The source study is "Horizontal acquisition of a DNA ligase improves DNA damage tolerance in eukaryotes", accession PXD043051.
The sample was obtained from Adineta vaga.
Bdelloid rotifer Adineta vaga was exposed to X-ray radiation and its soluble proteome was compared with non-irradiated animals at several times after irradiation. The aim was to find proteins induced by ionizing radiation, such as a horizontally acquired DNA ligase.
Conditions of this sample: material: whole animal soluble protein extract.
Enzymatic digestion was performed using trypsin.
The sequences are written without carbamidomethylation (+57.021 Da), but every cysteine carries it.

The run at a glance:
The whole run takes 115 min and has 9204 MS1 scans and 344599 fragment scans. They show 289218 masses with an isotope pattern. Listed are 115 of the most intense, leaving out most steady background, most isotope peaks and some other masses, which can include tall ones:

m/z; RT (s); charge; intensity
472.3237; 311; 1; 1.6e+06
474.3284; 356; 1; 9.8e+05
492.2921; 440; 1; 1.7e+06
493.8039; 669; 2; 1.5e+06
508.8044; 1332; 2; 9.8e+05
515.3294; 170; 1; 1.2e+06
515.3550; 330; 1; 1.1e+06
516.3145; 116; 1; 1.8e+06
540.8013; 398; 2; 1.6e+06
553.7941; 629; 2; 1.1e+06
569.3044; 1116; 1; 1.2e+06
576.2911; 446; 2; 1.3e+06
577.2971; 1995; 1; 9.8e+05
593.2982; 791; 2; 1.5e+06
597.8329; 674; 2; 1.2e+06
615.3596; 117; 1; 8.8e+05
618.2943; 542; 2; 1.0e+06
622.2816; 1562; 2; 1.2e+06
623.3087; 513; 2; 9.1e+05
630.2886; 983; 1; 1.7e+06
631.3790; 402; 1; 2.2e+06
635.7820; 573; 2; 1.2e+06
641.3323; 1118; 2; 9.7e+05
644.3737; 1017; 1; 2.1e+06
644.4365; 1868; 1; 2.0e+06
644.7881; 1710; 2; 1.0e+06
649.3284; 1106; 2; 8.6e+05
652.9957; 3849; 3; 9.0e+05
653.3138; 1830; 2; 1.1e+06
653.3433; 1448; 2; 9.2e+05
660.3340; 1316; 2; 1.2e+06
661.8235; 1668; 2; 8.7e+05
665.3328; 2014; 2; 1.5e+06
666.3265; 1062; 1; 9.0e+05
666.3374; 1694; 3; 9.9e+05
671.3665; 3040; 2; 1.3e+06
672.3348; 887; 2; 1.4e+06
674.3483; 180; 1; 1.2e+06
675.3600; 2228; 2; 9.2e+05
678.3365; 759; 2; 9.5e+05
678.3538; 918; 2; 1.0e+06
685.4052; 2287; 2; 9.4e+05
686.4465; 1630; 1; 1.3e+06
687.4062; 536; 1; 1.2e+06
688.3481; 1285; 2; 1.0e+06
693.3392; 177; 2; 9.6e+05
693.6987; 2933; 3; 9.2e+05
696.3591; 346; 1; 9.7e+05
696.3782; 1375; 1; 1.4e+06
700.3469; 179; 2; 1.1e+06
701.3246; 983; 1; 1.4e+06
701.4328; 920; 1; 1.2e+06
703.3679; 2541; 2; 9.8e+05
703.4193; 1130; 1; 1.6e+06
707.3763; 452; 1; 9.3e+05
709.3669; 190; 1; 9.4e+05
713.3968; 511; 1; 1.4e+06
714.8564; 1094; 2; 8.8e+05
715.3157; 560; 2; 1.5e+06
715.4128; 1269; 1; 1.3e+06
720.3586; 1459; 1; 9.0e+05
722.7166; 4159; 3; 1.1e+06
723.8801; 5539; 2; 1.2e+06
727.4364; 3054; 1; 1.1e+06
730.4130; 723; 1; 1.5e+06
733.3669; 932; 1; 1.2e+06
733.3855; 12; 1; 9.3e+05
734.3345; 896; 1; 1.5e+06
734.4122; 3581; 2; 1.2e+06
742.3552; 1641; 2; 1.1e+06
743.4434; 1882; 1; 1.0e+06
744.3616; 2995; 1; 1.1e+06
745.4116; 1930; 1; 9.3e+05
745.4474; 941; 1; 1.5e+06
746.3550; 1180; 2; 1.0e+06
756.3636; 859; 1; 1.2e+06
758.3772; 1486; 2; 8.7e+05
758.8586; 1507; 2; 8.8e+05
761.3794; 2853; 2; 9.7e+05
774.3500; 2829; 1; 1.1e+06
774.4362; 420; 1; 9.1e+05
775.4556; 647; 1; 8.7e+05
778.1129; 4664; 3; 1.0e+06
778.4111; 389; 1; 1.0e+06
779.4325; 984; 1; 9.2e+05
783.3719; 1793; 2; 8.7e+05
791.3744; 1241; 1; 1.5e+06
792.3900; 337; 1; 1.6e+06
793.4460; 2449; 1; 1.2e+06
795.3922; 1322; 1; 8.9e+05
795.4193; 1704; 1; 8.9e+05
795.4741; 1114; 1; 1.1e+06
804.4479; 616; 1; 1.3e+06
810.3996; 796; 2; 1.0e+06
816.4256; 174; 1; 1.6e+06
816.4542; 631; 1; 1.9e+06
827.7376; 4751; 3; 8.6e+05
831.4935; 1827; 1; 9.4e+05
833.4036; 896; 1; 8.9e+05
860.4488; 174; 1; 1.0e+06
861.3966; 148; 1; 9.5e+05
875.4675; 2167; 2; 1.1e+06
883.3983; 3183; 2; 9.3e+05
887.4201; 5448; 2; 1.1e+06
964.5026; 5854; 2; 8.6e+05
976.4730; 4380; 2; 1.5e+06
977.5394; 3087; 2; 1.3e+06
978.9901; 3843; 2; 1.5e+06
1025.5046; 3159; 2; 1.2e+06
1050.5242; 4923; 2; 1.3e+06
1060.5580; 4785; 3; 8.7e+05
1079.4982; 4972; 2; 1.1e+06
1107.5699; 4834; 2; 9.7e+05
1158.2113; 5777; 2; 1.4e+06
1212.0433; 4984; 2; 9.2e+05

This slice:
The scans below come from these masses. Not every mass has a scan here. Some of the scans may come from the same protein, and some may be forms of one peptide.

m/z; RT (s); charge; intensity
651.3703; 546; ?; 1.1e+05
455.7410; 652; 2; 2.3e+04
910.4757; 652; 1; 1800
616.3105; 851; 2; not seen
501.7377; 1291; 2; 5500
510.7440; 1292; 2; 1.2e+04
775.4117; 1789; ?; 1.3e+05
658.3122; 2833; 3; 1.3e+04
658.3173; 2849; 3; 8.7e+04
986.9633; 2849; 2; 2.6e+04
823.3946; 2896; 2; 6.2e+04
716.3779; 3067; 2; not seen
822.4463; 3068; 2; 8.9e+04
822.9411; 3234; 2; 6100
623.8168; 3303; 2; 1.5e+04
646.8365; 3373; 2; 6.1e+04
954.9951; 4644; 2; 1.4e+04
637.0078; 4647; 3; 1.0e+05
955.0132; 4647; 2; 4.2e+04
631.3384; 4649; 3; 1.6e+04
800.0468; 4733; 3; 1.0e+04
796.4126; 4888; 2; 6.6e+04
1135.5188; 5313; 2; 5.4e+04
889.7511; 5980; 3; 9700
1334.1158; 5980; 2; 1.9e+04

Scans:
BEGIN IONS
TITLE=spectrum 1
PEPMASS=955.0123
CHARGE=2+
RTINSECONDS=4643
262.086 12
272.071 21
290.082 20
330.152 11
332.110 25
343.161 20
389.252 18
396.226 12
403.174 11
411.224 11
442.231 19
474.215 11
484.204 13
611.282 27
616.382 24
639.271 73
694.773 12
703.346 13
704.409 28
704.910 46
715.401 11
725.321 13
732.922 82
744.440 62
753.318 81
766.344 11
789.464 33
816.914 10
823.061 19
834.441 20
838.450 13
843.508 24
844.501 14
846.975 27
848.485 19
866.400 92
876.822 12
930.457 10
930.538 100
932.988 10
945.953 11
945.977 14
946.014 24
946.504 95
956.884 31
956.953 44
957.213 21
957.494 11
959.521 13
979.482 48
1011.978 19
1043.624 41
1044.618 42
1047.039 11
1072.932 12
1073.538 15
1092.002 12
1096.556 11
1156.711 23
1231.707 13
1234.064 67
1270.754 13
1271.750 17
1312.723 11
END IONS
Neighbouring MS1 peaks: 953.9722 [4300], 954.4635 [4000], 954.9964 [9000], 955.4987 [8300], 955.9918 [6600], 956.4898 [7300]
Candidate: TDDLGHNLLSVQNLLTR [99%]
Fragment annotation: 930.54 (y8); 946.50 (precursor-NH3++); 866.40 (b8); 732.92 (y13++); 753.32 (b7); 639.27 (b6); 744.44 (y6); 979.48 (b9); 704.91 (y12++ iso1); 1043.62 (y9); 789.46 (y14++); 704.41 (y12++); 846.98 (y15++); 611.28 (a6); 332.11 (b3); 946.01 (precursor-H2O++); 616.38 (y5); 843.51 (y7); 1156.71 (y10); 389.25 (y3); 1271.75 (y11 iso1); 484.20 (b5-H2O); 725.32 (a7); 1270.75 (y11)

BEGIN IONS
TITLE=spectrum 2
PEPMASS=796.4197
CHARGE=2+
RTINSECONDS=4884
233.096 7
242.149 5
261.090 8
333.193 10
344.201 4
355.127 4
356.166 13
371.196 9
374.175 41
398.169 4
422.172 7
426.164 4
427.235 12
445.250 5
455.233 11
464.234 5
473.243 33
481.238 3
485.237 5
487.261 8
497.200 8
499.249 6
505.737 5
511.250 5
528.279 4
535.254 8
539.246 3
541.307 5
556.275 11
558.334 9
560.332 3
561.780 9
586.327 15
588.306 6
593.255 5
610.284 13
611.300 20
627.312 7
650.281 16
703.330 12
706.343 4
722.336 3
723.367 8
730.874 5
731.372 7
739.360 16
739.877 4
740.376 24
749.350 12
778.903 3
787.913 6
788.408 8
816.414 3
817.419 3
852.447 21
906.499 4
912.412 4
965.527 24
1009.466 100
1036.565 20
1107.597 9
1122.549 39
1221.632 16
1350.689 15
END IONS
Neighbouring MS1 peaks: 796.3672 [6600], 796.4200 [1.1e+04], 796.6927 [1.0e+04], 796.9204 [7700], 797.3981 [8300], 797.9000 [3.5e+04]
Candidate: LQENAALLQFMWK [99%]
Fragment annotation: 965.53 (y7); 852.45 (y6); 1036.57 (y8); 611.30 (y4); 739.36 (y5); 1221.63 (y10); 1350.69 (y11); 610.28 (b6-NH3); 556.28 (b5); 333.19 (y2); 1107.60 (y9); 371.20 (b3); 723.37 (b7-NH3); 788.41 (precursor-NH3++ iso1); 731.37 (y12-NH3++); 627.31 (b6); 787.91 (precursor-NH3++); 242.15 (b2); 730.87 (y12-H2O++); 464.23 (y3); 485.24 (b4); 593.26 (internal-QFMW); 528.28 (a5); 739.88 (y12++); 539.25 (b5-NH3); 722.34 (y5-NH3)

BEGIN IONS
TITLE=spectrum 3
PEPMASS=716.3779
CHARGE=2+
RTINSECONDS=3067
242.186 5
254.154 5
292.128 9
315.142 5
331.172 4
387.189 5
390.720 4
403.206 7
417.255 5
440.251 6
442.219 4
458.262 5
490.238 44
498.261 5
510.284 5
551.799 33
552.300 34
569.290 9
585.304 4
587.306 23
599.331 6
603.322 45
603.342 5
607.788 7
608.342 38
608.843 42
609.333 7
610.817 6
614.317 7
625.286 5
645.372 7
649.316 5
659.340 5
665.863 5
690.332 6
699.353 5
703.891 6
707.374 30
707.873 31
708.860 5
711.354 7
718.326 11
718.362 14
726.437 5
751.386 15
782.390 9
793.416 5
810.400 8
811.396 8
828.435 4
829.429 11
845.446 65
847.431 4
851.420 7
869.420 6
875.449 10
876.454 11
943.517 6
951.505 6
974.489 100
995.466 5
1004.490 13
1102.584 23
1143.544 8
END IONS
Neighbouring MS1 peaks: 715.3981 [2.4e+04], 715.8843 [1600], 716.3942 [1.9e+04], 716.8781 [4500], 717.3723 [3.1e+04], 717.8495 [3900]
Candidate: TDLKEELLSNNR [99%]
Fragment annotation: 974.49 (y8); 845.45 (y7); 603.32 (y5); 490.24 (y4); 608.84 (y10++ iso1); 608.34 (y10++); 552.30 (y9++ iso1); 551.80 (y9++); 707.87 (precursor-NH3++); 707.37 (precursor-H2O++); 1102.58 (y9); 587.31 (b5); 829.43 (b7); 569.29 (b5-H2O); 403.21 (y3); 599.33 (y10-H2O++); 440.25 (b4-H2O); 387.19 (internal-KEE); 665.86 (y11++); 458.26 (b4); 242.19 (internal-LK); 585.30 (y5-H2O); 828.44 (y7-NH3)

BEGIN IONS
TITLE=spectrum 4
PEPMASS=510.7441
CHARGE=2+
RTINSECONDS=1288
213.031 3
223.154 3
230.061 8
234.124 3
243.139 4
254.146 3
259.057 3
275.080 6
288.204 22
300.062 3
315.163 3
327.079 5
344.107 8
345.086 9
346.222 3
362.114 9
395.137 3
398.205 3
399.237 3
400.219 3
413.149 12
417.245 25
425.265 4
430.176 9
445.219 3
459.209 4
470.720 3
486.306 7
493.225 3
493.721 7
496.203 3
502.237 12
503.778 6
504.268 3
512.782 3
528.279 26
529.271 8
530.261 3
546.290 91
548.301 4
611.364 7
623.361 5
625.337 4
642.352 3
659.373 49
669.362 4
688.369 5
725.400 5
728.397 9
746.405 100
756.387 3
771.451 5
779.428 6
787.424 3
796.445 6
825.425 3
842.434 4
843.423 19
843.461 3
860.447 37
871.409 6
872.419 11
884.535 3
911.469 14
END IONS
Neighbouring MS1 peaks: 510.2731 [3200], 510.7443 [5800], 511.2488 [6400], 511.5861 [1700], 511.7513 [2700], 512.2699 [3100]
Candidate: CNSLEEIR [99%]
Fragment annotation: 746.41 (y6); 546.29 (y4); 659.37 (y5); 860.45 (y7); 528.28 (y4-H2O); 417.25 (y3); 288.20 (y2); 843.42 (y7-NH3); 728.40 (y6-H2O); 345.09 (b3-NH3); 362.11 (b3); 344.11 (b3-H2O); 275.08 (b2); 842.43 (y7-H2O); 459.21 (internal-SLEE); 399.24 (y3-H2O); 400.22 (y3-NH3); 642.35 (y5-NH3)

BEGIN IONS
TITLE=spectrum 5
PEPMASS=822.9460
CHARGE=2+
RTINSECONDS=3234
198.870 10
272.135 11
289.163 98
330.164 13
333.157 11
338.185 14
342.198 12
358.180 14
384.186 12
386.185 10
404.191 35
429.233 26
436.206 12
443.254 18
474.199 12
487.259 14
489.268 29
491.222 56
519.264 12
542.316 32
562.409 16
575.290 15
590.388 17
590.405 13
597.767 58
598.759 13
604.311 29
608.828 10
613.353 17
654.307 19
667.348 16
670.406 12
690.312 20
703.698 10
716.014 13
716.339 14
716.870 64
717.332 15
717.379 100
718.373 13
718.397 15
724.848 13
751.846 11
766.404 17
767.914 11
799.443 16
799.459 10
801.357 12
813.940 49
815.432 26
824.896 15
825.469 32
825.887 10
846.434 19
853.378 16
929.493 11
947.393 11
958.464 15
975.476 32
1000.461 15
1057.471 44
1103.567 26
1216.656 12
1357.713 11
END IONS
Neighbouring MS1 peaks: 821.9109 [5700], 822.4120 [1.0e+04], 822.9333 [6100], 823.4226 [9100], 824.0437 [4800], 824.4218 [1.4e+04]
Candidate: LVTDLKEELLSN(+0.98)NR [99%]
Fragment annotation: 717.38 (y6); 289.16 (y2); 716.87 (y12++); 491.22 (y4); 813.94 (precursor-H2O++); 404.19 (y3); 975.48 (y8); 542.32 (b5); 604.31 (y5); 1103.57 (y9); 429.23 (b4); 846.43 (y7); 443.25 (internal-ELLS); 766.40 (y13++); 958.46 (y8-NH3); 330.16 (internal-TDL); 474.20 (y4-NH3); 670.41 (b6); 1216.66 (y10); 272.14 (y2-NH3); 799.46 (b7); 608.83 (y10++)

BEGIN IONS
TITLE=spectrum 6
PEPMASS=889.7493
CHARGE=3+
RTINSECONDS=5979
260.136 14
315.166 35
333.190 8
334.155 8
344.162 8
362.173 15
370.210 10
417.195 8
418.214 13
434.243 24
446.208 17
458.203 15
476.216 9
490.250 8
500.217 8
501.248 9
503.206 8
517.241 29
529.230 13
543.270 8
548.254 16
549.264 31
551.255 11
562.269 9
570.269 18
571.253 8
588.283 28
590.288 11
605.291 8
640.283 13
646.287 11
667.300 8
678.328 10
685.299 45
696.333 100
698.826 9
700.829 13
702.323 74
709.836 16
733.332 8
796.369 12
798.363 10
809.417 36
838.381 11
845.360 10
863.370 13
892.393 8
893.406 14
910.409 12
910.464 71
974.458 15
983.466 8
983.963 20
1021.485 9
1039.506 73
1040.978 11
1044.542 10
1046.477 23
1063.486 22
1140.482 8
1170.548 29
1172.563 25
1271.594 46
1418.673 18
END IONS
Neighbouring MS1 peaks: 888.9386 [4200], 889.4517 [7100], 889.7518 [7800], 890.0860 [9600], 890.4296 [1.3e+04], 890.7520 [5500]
Candidate: SLNMAANPYTWFTMETLFDTWK [99%]
Fragment annotation: 696.33 (y5); 702.32 (b7); 1039.51 (y8); 910.46 (y7); 1271.59 (y10); 685.30 (b7-NH3); 809.42 (y6); 315.17 (b3); 549.26 (y4); 1170.55 (y9); 517.24 (b5); 588.28 (b6); 434.24 (y3); 1063.49 (b10); 1418.67 (y11); 570.27 (b6-H2O); 446.21 (b4); 709.84 (y11++); 362.17 (internal-PYT); 974.46 (y15-H2O++); 700.83 (y11-H2O++); 418.21 (a4); 796.37 (internal-PYTWFT); 678.33 (y5-H2O); 476.22 (internal-NPYT); 571.25 (b6-NH3); 983.47 (y15++); 333.19 (y2); 344.16 (internal-PYT-H2O); 500.22 (b5-NH3); 334.16 (internal-WF)

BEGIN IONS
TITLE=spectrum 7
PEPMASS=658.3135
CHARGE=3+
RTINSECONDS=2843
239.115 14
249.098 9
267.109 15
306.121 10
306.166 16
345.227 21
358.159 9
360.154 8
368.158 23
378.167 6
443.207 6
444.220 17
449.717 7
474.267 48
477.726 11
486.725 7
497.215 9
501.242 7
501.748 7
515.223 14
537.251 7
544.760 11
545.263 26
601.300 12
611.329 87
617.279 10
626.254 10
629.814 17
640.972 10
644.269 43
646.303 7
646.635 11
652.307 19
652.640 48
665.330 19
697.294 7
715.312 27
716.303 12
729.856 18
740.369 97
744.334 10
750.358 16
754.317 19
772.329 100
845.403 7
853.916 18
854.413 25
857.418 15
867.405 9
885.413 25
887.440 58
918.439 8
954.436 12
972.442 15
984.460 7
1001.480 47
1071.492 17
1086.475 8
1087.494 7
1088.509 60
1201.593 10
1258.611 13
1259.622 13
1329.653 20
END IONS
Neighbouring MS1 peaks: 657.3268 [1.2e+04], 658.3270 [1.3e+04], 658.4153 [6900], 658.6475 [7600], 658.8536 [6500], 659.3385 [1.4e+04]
Candidate: HETFEAGLSNFEHEGIR [99%]
Fragment annotation: 772.33 (b7); 740.37 (y6); 611.33 (y5); 1088.51 (y9); 887.44 (y7); 474.27 (y4); 652.64 (precursor-NH3+++); 1001.48 (y8); 644.27 (b5); 715.31 (b6); 854.41 (y15++ iso1); 885.41 (b8); 368.16 (b3); 345.23 (y3); 1329.65 (y12); 754.32 (b7-H2O); 665.33 (y12++); 652.31 (precursor-H2O+++); 729.86 (y13++); 853.92 (y15++); 1071.49 (y9-NH3); 444.22 (y7++); 629.81 (y11++); 306.17 (y5++); 972.44 (b9); 857.42 (a8); 267.11 (b2); 239.12 (a2); 515.22 (b4); 1258.61 (y11); 1259.62 (y11 iso1); 601.30 (y10++); 954.44 (b9-H2O); 544.76 (y9++); 477.73 (b9-H2O++); 1201.59 (y10); 626.25 (b5-H2O); 617.28 (b11++); 744.33 (a7); 867.41 (b8-H2O); 497.22 (b4-H2O); 358.16 (b6++); 249.10 (b2-H2O); 918.44 (y16++); 360.15 (internal-ETF-H2O); 1086.48 (b10); 501.75 (y8++ iso1); 501.24 (y8++); 984.46 (y8-NH3); 697.29 (b6-H2O); 486.73 (b9++); 845.40 (y15-NH3++); 443.21 (b8++); 378.17 (internal-ETF)

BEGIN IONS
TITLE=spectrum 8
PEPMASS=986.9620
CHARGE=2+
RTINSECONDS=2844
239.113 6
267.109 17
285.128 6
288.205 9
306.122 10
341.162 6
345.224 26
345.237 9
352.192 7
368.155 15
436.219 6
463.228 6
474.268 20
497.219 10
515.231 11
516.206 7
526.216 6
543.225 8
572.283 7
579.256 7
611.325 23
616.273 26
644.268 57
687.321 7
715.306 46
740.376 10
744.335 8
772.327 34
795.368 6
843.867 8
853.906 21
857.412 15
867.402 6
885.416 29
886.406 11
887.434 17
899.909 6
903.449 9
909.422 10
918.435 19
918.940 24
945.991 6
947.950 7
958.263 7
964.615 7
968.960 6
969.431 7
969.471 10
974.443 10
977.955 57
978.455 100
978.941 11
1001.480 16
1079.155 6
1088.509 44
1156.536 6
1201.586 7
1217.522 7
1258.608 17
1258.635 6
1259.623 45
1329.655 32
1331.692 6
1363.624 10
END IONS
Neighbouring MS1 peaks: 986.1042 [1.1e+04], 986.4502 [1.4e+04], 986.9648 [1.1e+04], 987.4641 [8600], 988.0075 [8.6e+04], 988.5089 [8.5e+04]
Same neutral mass as scan 7, at another charge and at about the same time. Shared peaks include scan 7's y7, y8, y9, y10, y11, y12, y15++ and y16++.
Candidate: HETFEAGLSNFEHEGIR [99%]
Fragment annotation: 978.46 (precursor-NH3++); 977.96 (precursor-H2O++); 644.27 (b5); 715.31 (b6); 1088.51 (y9); 772.33 (b7); 1329.66 (y12); 885.42 (b8); 345.22 (y3); 616.27 (a5); 918.94 (y16++ iso1); 611.33 (y5); 853.91 (y15++); 474.27 (y4); 918.44 (y16++); 887.43 (y7); 267.11 (b2); 1258.61 (y11); 1001.48 (y8); 857.41 (a8); 368.16 (b3); 515.23 (b4); 909.42 (y16-H2O++); 740.38 (y6); 497.22 (b4-H2O); 288.21 (y2); 744.34 (a7); 1201.59 (y10); 239.11 (a2); 867.40 (b8-H2O); 899.91 (b16++)

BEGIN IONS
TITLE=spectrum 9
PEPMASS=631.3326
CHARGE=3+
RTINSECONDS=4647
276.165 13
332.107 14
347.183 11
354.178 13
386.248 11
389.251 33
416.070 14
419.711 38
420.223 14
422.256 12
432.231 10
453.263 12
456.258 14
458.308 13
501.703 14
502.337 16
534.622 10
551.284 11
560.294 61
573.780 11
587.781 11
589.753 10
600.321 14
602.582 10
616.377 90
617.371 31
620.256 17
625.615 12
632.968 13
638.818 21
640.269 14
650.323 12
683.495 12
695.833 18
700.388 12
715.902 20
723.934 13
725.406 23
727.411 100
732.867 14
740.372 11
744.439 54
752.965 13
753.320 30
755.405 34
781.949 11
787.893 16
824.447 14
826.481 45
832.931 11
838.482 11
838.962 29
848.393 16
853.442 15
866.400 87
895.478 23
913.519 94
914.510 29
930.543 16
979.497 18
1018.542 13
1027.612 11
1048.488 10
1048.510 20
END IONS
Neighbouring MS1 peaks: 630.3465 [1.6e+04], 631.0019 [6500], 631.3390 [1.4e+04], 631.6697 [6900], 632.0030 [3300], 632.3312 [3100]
Candidate: not identified

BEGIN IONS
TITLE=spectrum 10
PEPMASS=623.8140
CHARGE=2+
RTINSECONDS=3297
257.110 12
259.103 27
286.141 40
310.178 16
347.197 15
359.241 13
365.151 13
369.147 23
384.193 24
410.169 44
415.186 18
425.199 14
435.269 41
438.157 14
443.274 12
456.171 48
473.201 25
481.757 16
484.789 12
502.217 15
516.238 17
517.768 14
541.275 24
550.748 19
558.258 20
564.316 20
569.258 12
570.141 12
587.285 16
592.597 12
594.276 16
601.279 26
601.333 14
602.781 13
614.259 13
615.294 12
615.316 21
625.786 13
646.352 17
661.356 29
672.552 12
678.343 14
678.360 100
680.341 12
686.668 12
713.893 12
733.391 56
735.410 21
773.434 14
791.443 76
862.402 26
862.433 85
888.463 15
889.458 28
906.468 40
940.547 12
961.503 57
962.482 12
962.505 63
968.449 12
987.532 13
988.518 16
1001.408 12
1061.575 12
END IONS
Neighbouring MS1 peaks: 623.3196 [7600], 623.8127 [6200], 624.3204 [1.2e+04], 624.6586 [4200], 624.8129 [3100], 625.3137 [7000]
Candidate: ADVVESWIAEK [90%]
Fragment annotation: 862.43 (y7); 962.51 (y8 iso1); 961.50 (y8); 733.39 (y6); 286.14 (b3); 601.28 (b6); 646.35 (y5); 347.20 (y3)

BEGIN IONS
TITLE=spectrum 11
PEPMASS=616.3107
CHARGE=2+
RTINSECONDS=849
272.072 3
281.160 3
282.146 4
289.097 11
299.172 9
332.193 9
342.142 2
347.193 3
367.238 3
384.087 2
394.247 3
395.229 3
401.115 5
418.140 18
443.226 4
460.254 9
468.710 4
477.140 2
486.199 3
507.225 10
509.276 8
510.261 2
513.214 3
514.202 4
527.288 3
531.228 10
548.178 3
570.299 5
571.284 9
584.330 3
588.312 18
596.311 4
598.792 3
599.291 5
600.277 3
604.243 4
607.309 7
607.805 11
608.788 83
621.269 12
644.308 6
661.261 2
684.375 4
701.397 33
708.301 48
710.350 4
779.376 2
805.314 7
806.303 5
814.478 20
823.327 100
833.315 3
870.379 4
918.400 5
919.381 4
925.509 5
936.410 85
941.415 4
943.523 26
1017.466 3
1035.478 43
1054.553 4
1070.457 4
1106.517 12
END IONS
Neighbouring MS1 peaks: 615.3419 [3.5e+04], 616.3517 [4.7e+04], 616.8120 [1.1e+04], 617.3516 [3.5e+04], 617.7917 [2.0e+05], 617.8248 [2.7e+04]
Candidate: CQEILQQGQK [99%]
Fragment annotation: 701.40 (y6); 943.52 (y8); 814.48 (y7); 418.14 (b3); 588.31 (y5); 289.10 (b2); 531.23 (b4); 460.25 (y4); 332.19 (y3); 571.28 (y5-NH3); 607.31 (precursor-H2O++); 644.31 (b5); 401.12 (b3-NH3); 925.51 (y8-H2O); 1054.55 (y9-NH3); 684.38 (y6-NH3); 514.20 (b4-NH3); 443.23 (y4-NH3); 272.07 (b2-NH3); 527.29 (y9-H2O++); 513.21 (b4-H2O)

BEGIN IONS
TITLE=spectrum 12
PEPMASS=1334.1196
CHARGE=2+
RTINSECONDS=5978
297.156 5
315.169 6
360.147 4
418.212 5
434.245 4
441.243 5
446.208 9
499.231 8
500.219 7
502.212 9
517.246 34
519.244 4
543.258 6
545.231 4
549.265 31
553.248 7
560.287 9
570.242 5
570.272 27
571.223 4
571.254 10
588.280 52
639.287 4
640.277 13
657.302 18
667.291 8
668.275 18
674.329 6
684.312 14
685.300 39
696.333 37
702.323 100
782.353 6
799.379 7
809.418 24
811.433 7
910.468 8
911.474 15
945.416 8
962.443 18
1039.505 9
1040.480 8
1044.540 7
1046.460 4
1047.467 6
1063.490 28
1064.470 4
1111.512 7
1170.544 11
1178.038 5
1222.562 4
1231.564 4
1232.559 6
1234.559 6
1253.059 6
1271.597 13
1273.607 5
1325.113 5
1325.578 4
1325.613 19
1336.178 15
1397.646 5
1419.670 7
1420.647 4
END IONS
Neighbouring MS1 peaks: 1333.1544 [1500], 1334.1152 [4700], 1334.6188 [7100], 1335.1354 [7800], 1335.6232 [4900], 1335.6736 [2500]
Same neutral mass as scan 6, in a different charge state and at about the same time. Shared peaks include scan 6's y3, y4, y5, y6, y7, y8, y9 and y10.
Candidate: SLNMAANPYTWFTMETLFDTWK [99%]
Fragment annotation: 702.32 (b7); 588.28 (b6); 685.30 (b7-NH3); 696.33 (y5); 517.25 (b5); 549.27 (y4); 1063.49 (b10); 570.27 (b6-H2O); 809.42 (y6); 1325.61 (precursor-NH3++); 962.44 (b9); 684.31 (b7-H2O); 1271.60 (y10); 1170.54 (y9); 571.25 (b6-NH3); 560.29 (a6); 1039.51 (y8); 446.21 (b4); 1040.48 (y16++); 945.42 (b9-NH3); 499.23 (b5-H2O); 910.47 (y7); 500.22 (b5-NH3); 799.38 (b8); 1111.51 (y18++); 315.17 (b3); 1232.56 (b11-NH3); 674.33 (a7); 782.35 (b8-NH3); 418.21 (a4); 1325.11 (precursor-H2O++); 297.16 (b3-H2O); 1231.56 (b11-H2O); 434.25 (y3); 1046.46 (b10-NH3)

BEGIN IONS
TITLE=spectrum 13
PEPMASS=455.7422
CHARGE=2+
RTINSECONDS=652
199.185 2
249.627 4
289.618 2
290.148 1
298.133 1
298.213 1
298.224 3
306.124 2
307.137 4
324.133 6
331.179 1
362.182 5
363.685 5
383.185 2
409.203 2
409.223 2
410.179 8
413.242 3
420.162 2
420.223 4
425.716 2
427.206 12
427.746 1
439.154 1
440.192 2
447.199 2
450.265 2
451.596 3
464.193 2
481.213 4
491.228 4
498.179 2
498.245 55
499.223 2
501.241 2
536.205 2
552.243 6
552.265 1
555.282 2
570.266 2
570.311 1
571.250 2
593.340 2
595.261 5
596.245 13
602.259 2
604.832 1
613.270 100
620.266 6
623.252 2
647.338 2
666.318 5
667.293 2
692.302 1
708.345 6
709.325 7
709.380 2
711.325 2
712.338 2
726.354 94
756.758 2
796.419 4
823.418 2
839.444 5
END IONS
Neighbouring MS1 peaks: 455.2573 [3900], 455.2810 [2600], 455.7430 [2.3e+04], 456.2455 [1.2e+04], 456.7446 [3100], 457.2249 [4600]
Candidate: ALIDAHDR [99%]
Fragment annotation: 613.27 (y5); 726.35 (y6); 498.25 (y4); 596.25 (y5-NH3); 427.21 (y3); 410.18 (y3-NH3); 709.33 (y6-NH3); 708.35 (y6-H2O); 324.13 (internal-DAH); 363.69 (y6++); 839.44 (y7); 595.26 (y5-H2O); 307.14 (y5++); 420.22 (y7++); 481.21 (y4-NH3); 249.63 (y4++); 413.24 (b4); 290.15 (y2); 298.13 (y5-H2O++); 298.21 (b3)

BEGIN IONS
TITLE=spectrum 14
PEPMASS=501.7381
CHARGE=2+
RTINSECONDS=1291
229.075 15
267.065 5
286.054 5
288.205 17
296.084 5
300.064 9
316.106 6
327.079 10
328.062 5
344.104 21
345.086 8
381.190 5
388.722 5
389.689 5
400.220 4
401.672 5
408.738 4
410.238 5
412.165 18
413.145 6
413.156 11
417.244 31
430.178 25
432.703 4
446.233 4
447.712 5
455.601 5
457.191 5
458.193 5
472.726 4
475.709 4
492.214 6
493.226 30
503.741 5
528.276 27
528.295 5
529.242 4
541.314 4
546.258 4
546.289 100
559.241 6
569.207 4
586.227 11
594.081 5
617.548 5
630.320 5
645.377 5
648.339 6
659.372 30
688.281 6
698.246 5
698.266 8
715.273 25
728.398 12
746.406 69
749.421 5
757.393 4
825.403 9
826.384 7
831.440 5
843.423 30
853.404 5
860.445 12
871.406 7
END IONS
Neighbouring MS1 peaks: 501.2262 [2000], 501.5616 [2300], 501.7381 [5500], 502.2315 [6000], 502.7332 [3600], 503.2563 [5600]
Relative to scan 4, the neutral mass is about 18.01 Da lighter. Recurring here: that scan's y2, y3, y4 and y5. Moved by the same mass: that scan's b3 to 344.10, y6 to 728.40.
Candidate: CNS(-18.01)LEEIR [75%]
Fragment annotation: 546.29 (y4); 417.24 (y3); 493.23 (precursor-NH3++); 659.37 (y5); 528.28 (y4-H2O); 715.27 (b6); 344.10 (b3); 288.21 (y2); 728.40 (y6); 586.23 (b5); 327.08 (b3-NH3); 825.40 (y7-NH3); 316.11 (a3); 698.25 (b6-NH3); 457.19 (b4); 569.21 (b5-NH3); 400.22 (y3-NH3)

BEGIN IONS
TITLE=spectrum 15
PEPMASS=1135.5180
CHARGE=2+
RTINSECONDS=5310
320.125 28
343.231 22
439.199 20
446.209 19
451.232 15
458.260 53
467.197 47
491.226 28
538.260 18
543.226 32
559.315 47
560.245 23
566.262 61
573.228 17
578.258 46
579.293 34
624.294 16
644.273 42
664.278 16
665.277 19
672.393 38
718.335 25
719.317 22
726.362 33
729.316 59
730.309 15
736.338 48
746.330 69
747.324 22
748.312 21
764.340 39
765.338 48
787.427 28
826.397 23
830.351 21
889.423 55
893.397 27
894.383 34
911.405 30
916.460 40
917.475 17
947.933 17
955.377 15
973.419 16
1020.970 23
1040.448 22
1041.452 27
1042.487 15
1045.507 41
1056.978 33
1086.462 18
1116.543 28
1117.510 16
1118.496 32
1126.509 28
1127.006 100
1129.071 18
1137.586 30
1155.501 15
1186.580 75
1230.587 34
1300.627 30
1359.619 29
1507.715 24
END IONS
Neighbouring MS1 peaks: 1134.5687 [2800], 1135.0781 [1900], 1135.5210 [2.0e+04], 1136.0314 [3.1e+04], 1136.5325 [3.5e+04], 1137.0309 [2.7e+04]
Candidate: ASAFNSWFENAEEDLTDPVK [99%]
Fragment annotation: 1127.01 (precursor-NH3++); 746.33 (b7-H2O); 458.26 (y4); 736.34 (a7); 559.32 (y5); 578.26 (b6); 1045.51 (y9); 916.46 (y8); 764.34 (b7); 672.39 (y6); 894.38 (b8-NH3); 1230.59 (y11); 911.41 (b8); 1359.62 (y12); 787.43 (y7); 1126.51 (precursor-H2O++); 1116.54 (y10); 491.23 (b5); 893.40 (b8-H2O); 1041.45 (b9 iso1); 560.25 (b6-H2O); 1020.97 (y17++); 1040.45 (b9); 343.23 (y3)

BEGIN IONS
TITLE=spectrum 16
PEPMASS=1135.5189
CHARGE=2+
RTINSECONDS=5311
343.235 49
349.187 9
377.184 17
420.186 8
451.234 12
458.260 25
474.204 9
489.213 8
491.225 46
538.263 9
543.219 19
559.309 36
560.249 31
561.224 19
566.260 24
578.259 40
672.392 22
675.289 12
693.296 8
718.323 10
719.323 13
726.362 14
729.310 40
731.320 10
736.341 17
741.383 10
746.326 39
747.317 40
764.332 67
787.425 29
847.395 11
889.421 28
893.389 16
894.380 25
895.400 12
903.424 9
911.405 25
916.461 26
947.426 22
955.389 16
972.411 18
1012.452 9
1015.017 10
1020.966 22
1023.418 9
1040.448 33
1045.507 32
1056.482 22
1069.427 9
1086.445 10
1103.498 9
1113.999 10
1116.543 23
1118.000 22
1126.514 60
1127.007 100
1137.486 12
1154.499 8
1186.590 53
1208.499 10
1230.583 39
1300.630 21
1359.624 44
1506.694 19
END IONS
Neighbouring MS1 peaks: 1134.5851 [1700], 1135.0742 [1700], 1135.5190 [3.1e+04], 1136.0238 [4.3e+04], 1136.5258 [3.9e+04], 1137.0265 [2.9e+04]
The same precursor as scan 15 and at about the same time. Recurring here: that scan's y6, y7, y8, y9, y10, y11, y12 and y17++.
Candidate: ASAFNSWFENAEEDLTDPVK [99%]
Fragment annotation: 1127.01 (precursor-NH3++); 764.33 (b7); 1126.51 (precursor-H2O++); 343.24 (y3); 491.23 (b5); 1359.62 (y12); 747.32 (b7-NH3); 578.26 (b6); 1230.58 (y11); 746.33 (b7-H2O); 559.31 (y5); 1040.45 (b9); 1045.51 (y9); 560.25 (b6-H2O); 787.43 (y7); 916.46 (y8); 911.41 (b8); 894.38 (b8-NH3); 458.26 (y4); 1116.54 (y10); 1056.48 (y18++); 672.39 (y6); 1020.97 (y17++); 947.43 (y16++); 1506.69 (y13); 561.22 (b6-NH3); 377.18 (b4); 736.34 (a7); 893.39 (b8-H2O); 1208.50 (b11-NH3); 1023.42 (b9-NH3); 474.20 (b5-NH3); 349.19 (a4); 1012.45 (y17-NH3++); 420.19 (internal-SAFN); 1154.50 (b10)

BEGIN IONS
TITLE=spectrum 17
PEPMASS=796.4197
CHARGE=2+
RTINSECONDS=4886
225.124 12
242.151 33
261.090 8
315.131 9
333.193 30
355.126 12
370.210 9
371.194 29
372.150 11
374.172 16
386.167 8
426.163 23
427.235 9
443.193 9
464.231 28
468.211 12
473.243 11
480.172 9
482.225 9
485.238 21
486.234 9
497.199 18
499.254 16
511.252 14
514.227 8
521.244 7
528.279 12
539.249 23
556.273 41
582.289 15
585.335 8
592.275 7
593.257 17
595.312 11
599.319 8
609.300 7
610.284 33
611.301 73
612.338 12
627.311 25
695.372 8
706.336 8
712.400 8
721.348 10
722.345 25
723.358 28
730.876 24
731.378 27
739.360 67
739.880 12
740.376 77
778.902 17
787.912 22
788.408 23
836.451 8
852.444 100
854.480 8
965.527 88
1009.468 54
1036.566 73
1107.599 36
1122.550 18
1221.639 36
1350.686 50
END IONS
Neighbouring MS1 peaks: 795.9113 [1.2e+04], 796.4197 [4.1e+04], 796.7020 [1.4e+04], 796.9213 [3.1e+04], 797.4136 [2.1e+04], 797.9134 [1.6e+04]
Same precursor as scan 2 and at about the same time. Recurring here: that scan's y5, y6, y7, y8, y9, y10, y11 and y12++.
Candidate: LQENAALLQFMWK [99%]
Fragment annotation: 852.44 (y6); 965.53 (y7); 1036.57 (y8); 611.30 (y4); 739.36 (y5); 1350.69 (y11); 556.27 (b5); 1107.60 (y9); 1221.64 (y10); 610.28 (b6-NH3); 242.15 (b2); 333.19 (y2); 371.19 (b3); 464.23 (y3); 731.38 (y12-H2O++ iso1); 627.31 (b6); 730.88 (y12-H2O++); 539.25 (b5-NH3); 788.41 (precursor-NH3++ iso1); 787.91 (precursor-NH3++); 485.24 (b4); 593.26 (internal-QFMW); 528.28 (a5); 739.88 (y12++); 468.21 (b4-NH3); 225.12 (b2-NH3); 372.15 (internal-QEN); 315.13 (internal-ENA); 370.21 (internal-NAAL); 599.32 (a6); 836.45 (b8-NH3); 386.17 (internal-ENAA); 609.30 (b6-H2O)

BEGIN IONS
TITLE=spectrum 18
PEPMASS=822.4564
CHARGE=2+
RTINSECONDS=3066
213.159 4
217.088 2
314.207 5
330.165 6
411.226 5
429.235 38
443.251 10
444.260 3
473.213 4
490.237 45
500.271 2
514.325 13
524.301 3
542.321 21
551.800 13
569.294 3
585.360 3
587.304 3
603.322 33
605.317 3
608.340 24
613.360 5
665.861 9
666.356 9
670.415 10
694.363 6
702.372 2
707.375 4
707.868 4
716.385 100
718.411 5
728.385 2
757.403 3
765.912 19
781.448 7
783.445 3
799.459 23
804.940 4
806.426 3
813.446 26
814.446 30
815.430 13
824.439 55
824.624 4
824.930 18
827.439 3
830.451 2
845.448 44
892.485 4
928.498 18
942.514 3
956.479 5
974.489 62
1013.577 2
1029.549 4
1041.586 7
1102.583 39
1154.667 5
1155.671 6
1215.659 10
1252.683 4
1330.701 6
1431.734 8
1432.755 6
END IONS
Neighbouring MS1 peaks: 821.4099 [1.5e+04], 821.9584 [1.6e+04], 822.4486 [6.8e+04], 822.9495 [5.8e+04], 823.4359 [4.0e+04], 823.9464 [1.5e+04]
Compared with scan 5, this peptide measures about 0.98 Da lighter. The peaks in common include that scan's b4, b5, b6 and b7. Moved by the same mass: that scan's y4 to 490.24, y5 to 603.32, y7 to 845.45, y8 to 974.49, y9 to 1102.58.
Candidate: LVTDLKEELLSNNR [99%]
Fragment annotation: 716.39 (y12++); 974.49 (y8); 490.24 (y4); 845.45 (y7); 1102.58 (y9); 429.24 (b4); 603.32 (y5); 813.45 (precursor-H2O++); 608.34 (y10++); 799.46 (b7); 542.32 (b5); 765.91 (y13++); 928.50 (b8); 514.33 (a5); 551.80 (y9++); 670.42 (b6); 443.25 (internal-ELLS); 1215.66 (y10); 665.86 (y11++); 1431.73 (y12); 781.45 (b7-H2O); 1041.59 (b9); 330.17 (internal-TDL); 1155.67 (b10 iso1); 1330.70 (y11); 411.23 (b4-H2O); 314.21 (b3); 1154.67 (b10); 956.48 (y8-H2O); 707.38 (y12-H2O++); 213.16 (b2); 473.21 (y4-NH3); 707.87 (y12-NH3++); 757.40 (y13-NH3++); 524.30 (b5-H2O); 827.44 (y7-H2O); 500.27 (internal-LKEE)

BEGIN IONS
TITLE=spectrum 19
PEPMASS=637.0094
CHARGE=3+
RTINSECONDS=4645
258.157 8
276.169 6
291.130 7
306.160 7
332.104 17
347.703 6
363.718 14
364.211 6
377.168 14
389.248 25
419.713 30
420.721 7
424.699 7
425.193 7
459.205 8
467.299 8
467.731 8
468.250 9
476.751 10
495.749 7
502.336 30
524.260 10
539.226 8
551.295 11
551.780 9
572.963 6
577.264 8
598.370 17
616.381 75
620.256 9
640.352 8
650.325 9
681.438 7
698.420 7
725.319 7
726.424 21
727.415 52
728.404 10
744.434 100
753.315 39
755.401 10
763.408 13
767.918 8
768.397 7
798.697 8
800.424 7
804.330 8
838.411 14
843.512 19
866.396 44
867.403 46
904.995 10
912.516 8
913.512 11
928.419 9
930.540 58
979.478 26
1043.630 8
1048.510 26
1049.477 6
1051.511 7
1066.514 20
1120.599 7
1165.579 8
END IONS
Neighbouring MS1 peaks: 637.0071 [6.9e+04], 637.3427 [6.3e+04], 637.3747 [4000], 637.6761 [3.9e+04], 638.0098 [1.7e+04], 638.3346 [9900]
The same neutral mass as scan 1, at another charge and at about the same time. Recurring here: that scan's b8, b9, y3, y5, y6, y7, y8 and y9.
Candidate: TDDLGHNLLSVQNLLTR [99%]
Fragment annotation: 744.43 (y6); 616.38 (y5); 930.54 (y8); 727.42 (y6-NH3); 867.40 (b8 iso1); 866.40 (b8); 753.32 (b7); 502.34 (y4); 1048.51 (b10-H2O); 979.48 (b9); 389.25 (y3); 726.42 (y6-H2O); 1066.51 (b10); 843.51 (y7); 598.37 (y5-H2O); 332.10 (b3); 377.17 (b7++); 363.72 (y6-H2O++); 913.51 (y8-NH3); 912.52 (y8-H2O); 1165.58 (b11); 258.16 (y2-H2O); 1043.63 (y9); 424.70 (b8-H2O++); 425.19 (b8-NH3++); 725.32 (a7); 276.17 (y2); 364.21 (y6-NH3++); 1049.48 (b10-NH3)

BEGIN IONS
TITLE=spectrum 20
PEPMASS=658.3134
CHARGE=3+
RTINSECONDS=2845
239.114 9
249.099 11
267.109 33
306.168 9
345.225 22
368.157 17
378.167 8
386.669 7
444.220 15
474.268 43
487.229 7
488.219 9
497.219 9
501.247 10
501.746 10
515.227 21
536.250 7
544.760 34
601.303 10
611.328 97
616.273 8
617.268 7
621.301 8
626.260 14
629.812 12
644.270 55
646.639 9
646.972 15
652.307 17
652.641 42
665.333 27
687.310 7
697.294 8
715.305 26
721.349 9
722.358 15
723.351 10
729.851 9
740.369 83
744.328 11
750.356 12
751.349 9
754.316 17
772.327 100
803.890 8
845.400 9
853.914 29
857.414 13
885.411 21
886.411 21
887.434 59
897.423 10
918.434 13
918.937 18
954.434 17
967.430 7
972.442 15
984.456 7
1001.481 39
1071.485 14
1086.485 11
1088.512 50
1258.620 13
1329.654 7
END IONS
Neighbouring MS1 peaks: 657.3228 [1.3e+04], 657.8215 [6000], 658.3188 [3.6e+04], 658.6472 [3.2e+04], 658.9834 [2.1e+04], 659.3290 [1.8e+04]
The same precursor as scan 7 and at about the same time. Recurring here: scan 7's y10++, y11, y11++, y12, y12++, y13++, y15++ and y16++.
Candidate: HETFEAGLSNFEHEGIR [99%]
Fragment annotation: 772.33 (b7); 611.33 (y5); 740.37 (y6); 887.43 (y7); 644.27 (b5); 1088.51 (y9); 474.27 (y4); 652.64 (precursor-NH3+++); 1001.48 (y8); 544.76 (y9++); 267.11 (b2); 853.91 (y15++); 665.33 (y12++); 715.31 (b6); 345.23 (y3); 886.41 (b8 iso1); 885.41 (b8); 515.23 (b4); 918.94 (y16++ iso1); 652.31 (precursor-H2O+++); 368.16 (b3); 954.43 (b9-H2O); 754.32 (b7-H2O); 972.44 (b9); 722.36 (y6-H2O); 444.22 (y7++); 1071.49 (y9-NH3); 626.26 (b5-H2O); 1258.62 (y11); 918.43 (y16++); 857.41 (a8); 629.81 (y11++); 1086.49 (b10); 249.10 (b2-H2O); 744.33 (a7); 601.30 (y10++); 501.75 (y8++ iso1); 501.25 (y8++); 306.17 (y5++); 239.11 (a2); 729.85 (y13++); 845.40 (y15-NH3++); 497.22 (b4-H2O); 616.27 (a5); 378.17 (internal-ETF); 621.30 (y11-NH3++); 697.29 (b6-H2O); 1329.65 (y12); 386.67 (b7++); 487.23 (a4); 984.46 (y8-NH3); 687.31 (a6); 536.25 (y9-NH3++)

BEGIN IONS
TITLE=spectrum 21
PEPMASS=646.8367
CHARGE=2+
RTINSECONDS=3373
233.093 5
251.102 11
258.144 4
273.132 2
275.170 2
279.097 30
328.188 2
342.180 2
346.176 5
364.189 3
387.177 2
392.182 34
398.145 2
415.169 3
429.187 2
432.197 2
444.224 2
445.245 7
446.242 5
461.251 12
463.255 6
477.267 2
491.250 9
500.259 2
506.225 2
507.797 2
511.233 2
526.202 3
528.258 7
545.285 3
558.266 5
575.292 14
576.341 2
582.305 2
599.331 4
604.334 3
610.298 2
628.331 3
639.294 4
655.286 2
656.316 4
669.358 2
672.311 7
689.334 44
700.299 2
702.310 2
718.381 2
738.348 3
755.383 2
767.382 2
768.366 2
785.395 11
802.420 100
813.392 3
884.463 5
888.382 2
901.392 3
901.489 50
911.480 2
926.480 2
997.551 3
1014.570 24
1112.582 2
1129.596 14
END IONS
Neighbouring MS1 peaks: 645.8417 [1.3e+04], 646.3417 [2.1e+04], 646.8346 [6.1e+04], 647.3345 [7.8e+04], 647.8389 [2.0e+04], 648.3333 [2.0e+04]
Candidate: YDLVLNNWQK [99%]
Fragment annotation: 802.42 (y6); 901.49 (y7); 689.33 (y5); 392.18 (b3); 279.10 (b2); 1014.57 (y8); 1129.60 (y9); 575.29 (y4); 461.25 (y3); 785.40 (y6-NH3); 251.10 (a2); 491.25 (b4); 672.31 (y5-NH3); 528.26 (internal-LNNW); 463.26 (a4); 884.46 (y7-NH3); 558.27 (y4-NH3); 258.14 (y2-NH3); 364.19 (a3); 997.55 (y8-NH3); 415.17 (internal-NNW); 604.33 (b5); 342.18 (internal-LNN); 429.19 (internal-NWQ); 328.19 (internal-DLV); 718.38 (b6); 275.17 (y2); 444.22 (y3-NH3); 1112.58 (y9-NH3); 576.34 (a5)

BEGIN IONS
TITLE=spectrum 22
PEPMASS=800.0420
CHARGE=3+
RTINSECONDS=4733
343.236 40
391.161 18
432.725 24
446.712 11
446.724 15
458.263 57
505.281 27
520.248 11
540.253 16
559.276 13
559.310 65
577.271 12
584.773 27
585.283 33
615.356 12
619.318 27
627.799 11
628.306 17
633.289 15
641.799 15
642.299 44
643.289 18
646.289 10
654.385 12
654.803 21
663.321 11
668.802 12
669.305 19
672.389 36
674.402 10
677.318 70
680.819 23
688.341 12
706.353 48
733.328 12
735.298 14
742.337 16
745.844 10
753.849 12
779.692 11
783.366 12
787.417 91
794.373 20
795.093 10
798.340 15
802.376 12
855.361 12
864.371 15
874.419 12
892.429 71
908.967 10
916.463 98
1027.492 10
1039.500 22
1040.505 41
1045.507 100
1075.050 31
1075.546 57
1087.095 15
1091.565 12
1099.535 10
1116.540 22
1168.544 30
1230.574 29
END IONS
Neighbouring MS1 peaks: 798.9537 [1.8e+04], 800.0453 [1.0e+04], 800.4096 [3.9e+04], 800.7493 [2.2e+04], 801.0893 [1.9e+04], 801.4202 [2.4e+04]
Against scan 16, this peptide measures about 128.08 Da heavier. The peaks in common include scan 16's y4, y5, y6, y7, y8, y9, y10 and y11. Moved by the same mass: that scan's b5 to 619.32 (b6 here), b6 to 706.35 (b7 here), b7 to 892.43 (b8 here), b8 to 1039.50 (b9 here), b9 to 1168.54 (b10 here).
Candidate: KASAFNSWFENAEEDLTDPVK [99%]
Fragment annotation: 1045.51 (y9); 916.46 (y8); 787.42 (y7); 892.43 (b8); 677.32 (b12++); 559.31 (y5); 458.26 (y4); 706.35 (b7); 343.24 (y3); 672.39 (y6); 1168.54 (b10); 1230.57 (y11); 619.32 (b6); 505.28 (b5); 584.77 (b10++); 1039.50 (b9); 1116.54 (y10); 794.37 (precursor-NH3+++); 669.31 (b12-NH3++ iso1); 391.16 (internal-FEN); 633.29 (b11-NH3++); 641.80 (b11++); 446.72 (b8++); 688.34 (b7-H2O); 668.80 (b12-NH3++); 874.42 (b8-H2O); 733.33 (b13-NH3++); 855.36 (b15-NH3++); 753.85 (y13++); 654.39 (y6-H2O); 520.25 (b9++); 1027.49 (y9-H2O); 1099.54 (y10-NH3)

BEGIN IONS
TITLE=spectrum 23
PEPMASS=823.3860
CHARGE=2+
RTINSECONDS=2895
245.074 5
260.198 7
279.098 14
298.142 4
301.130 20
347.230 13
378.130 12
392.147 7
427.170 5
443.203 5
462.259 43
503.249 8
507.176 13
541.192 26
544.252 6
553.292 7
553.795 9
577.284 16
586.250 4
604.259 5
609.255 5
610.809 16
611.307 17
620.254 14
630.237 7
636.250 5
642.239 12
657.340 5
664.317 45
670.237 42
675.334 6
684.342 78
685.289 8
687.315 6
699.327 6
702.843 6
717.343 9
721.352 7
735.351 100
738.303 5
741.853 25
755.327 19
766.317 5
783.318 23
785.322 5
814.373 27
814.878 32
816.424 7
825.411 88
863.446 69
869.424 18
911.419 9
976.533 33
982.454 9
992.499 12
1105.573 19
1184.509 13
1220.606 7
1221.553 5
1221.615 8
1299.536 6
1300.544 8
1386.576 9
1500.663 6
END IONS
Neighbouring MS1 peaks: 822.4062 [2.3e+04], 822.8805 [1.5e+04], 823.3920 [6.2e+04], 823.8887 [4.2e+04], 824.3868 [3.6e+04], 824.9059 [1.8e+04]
Candidate: YDFDELKASDDSIK [99%]
Fragment annotation: 735.35 (y7); 684.34 (y12++); 863.45 (y8); 664.32 (y6); 462.26 (y4); 670.24 (b5); 976.53 (y9); 814.88 (precursor-NH3++); 814.37 (precursor-H2O++); 541.19 (b4); 741.85 (y13++); 783.32 (b6); 1105.57 (y10); 755.33 (a6); 611.31 (y11++ iso1); 577.28 (y5); 610.81 (y11++); 279.10 (b2); 1184.51 (b10); 347.23 (y3); 507.18 (internal-DFDE); 378.13 (internal-DFD); 642.24 (a5); 717.34 (y7-H2O); 982.45 (b8); 1386.58 (b12); 911.42 (b7); 553.80 (y10++ iso1); 1300.54 (b11 iso1); 1221.62 (y11 iso1); 553.29 (y10++); 260.20 (y2); 1220.61 (y11); 392.15 (internal-FDE); 675.33 (y12-H2O++); 1299.54 (b11)

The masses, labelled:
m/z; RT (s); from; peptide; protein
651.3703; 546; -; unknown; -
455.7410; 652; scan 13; ALIDAHDR; Spectrin alpha chain (A0A813WB21)
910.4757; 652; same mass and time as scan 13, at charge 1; ALIDAHDR; Spectrin alpha chain (A0A813WB21)
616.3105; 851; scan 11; CQEILQQGQK; Spectrin alpha chain (A0A813WB21)
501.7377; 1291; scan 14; CNS(-18.01)LEEIR (uncertain); Spectrin alpha chain (A0A813WB21), if the peptide is right
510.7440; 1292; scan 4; CNSLEEIR; Spectrin alpha chain (A0A813WB21)
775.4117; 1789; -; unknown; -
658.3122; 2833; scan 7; HETFEAGLSNFEHEGIR; Spectrin alpha chain (A0A813WB21)
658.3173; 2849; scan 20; HETFEAGLSNFEHEGIR; Spectrin alpha chain (A0A813WB21)
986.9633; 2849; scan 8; HETFEAGLSNFEHEGIR; Spectrin alpha chain (A0A813WB21)
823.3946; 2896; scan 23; YDFDELKASDDSIK; Spectrin alpha chain (A0A813WB21)
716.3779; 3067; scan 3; TDLKEELLSNNR; Spectrin alpha chain (A0A813WB21)
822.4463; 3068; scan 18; LVTDLKEELLSNNR; Spectrin alpha chain (A0A813WB21)
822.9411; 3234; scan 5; LVTDLKEELLSN(+0.98)NR; Spectrin alpha chain (A0A813WB21)
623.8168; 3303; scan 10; ADVVESWIAEK; Spectrin alpha chain (A0A813WB21)
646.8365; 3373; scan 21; YDLVLNNWQK; Spectrin alpha chain (A0A813WB21)
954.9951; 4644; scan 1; TDDLGHNLLSVQNLLTR; Spectrin alpha chain (A0A813WB21)
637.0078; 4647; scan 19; TDDLGHNLLSVQNLLTR; Spectrin alpha chain (A0A813WB21)
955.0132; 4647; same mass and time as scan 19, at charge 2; TDDLGHNLLSVQNLLTR; Spectrin alpha chain (A0A813WB21)
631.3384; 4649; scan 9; unknown; -
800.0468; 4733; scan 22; KASAFNSWFENAEEDLTDPVK; Spectrin alpha chain (A0A813WB21)
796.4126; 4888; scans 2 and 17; LQENAALLQFMWK; Spectrin alpha chain (A0A813WB21)
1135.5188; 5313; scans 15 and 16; ASAFNSWFENAEEDLTDPVK; Spectrin alpha chain (A0A813WB21)
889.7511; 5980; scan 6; SLNMAANPYTWFTMETLFDTWK; Spectrin alpha chain (A0A813WB21)
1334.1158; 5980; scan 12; SLNMAANPYTWFTMETLFDTWK; Spectrin alpha chain (A0A813WB21)

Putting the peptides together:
- Scans 1, 2, 3, 4, 5, 6, 7, 8, 10, 11, 12, 13, 15, 16, 17, 18, 19, 20, 21, 22 and 23: 14 peptides of Spectrin alpha chain (EDS130_LOCUS7387, A0A813WB21, Adineta ricciae). These scans cover residues 1780-1789, 1826-1849, 1855-1902, 1915-1924, 1956-1992 and 2002-2037 of its 2350 residues. Scan 14 may belong here too.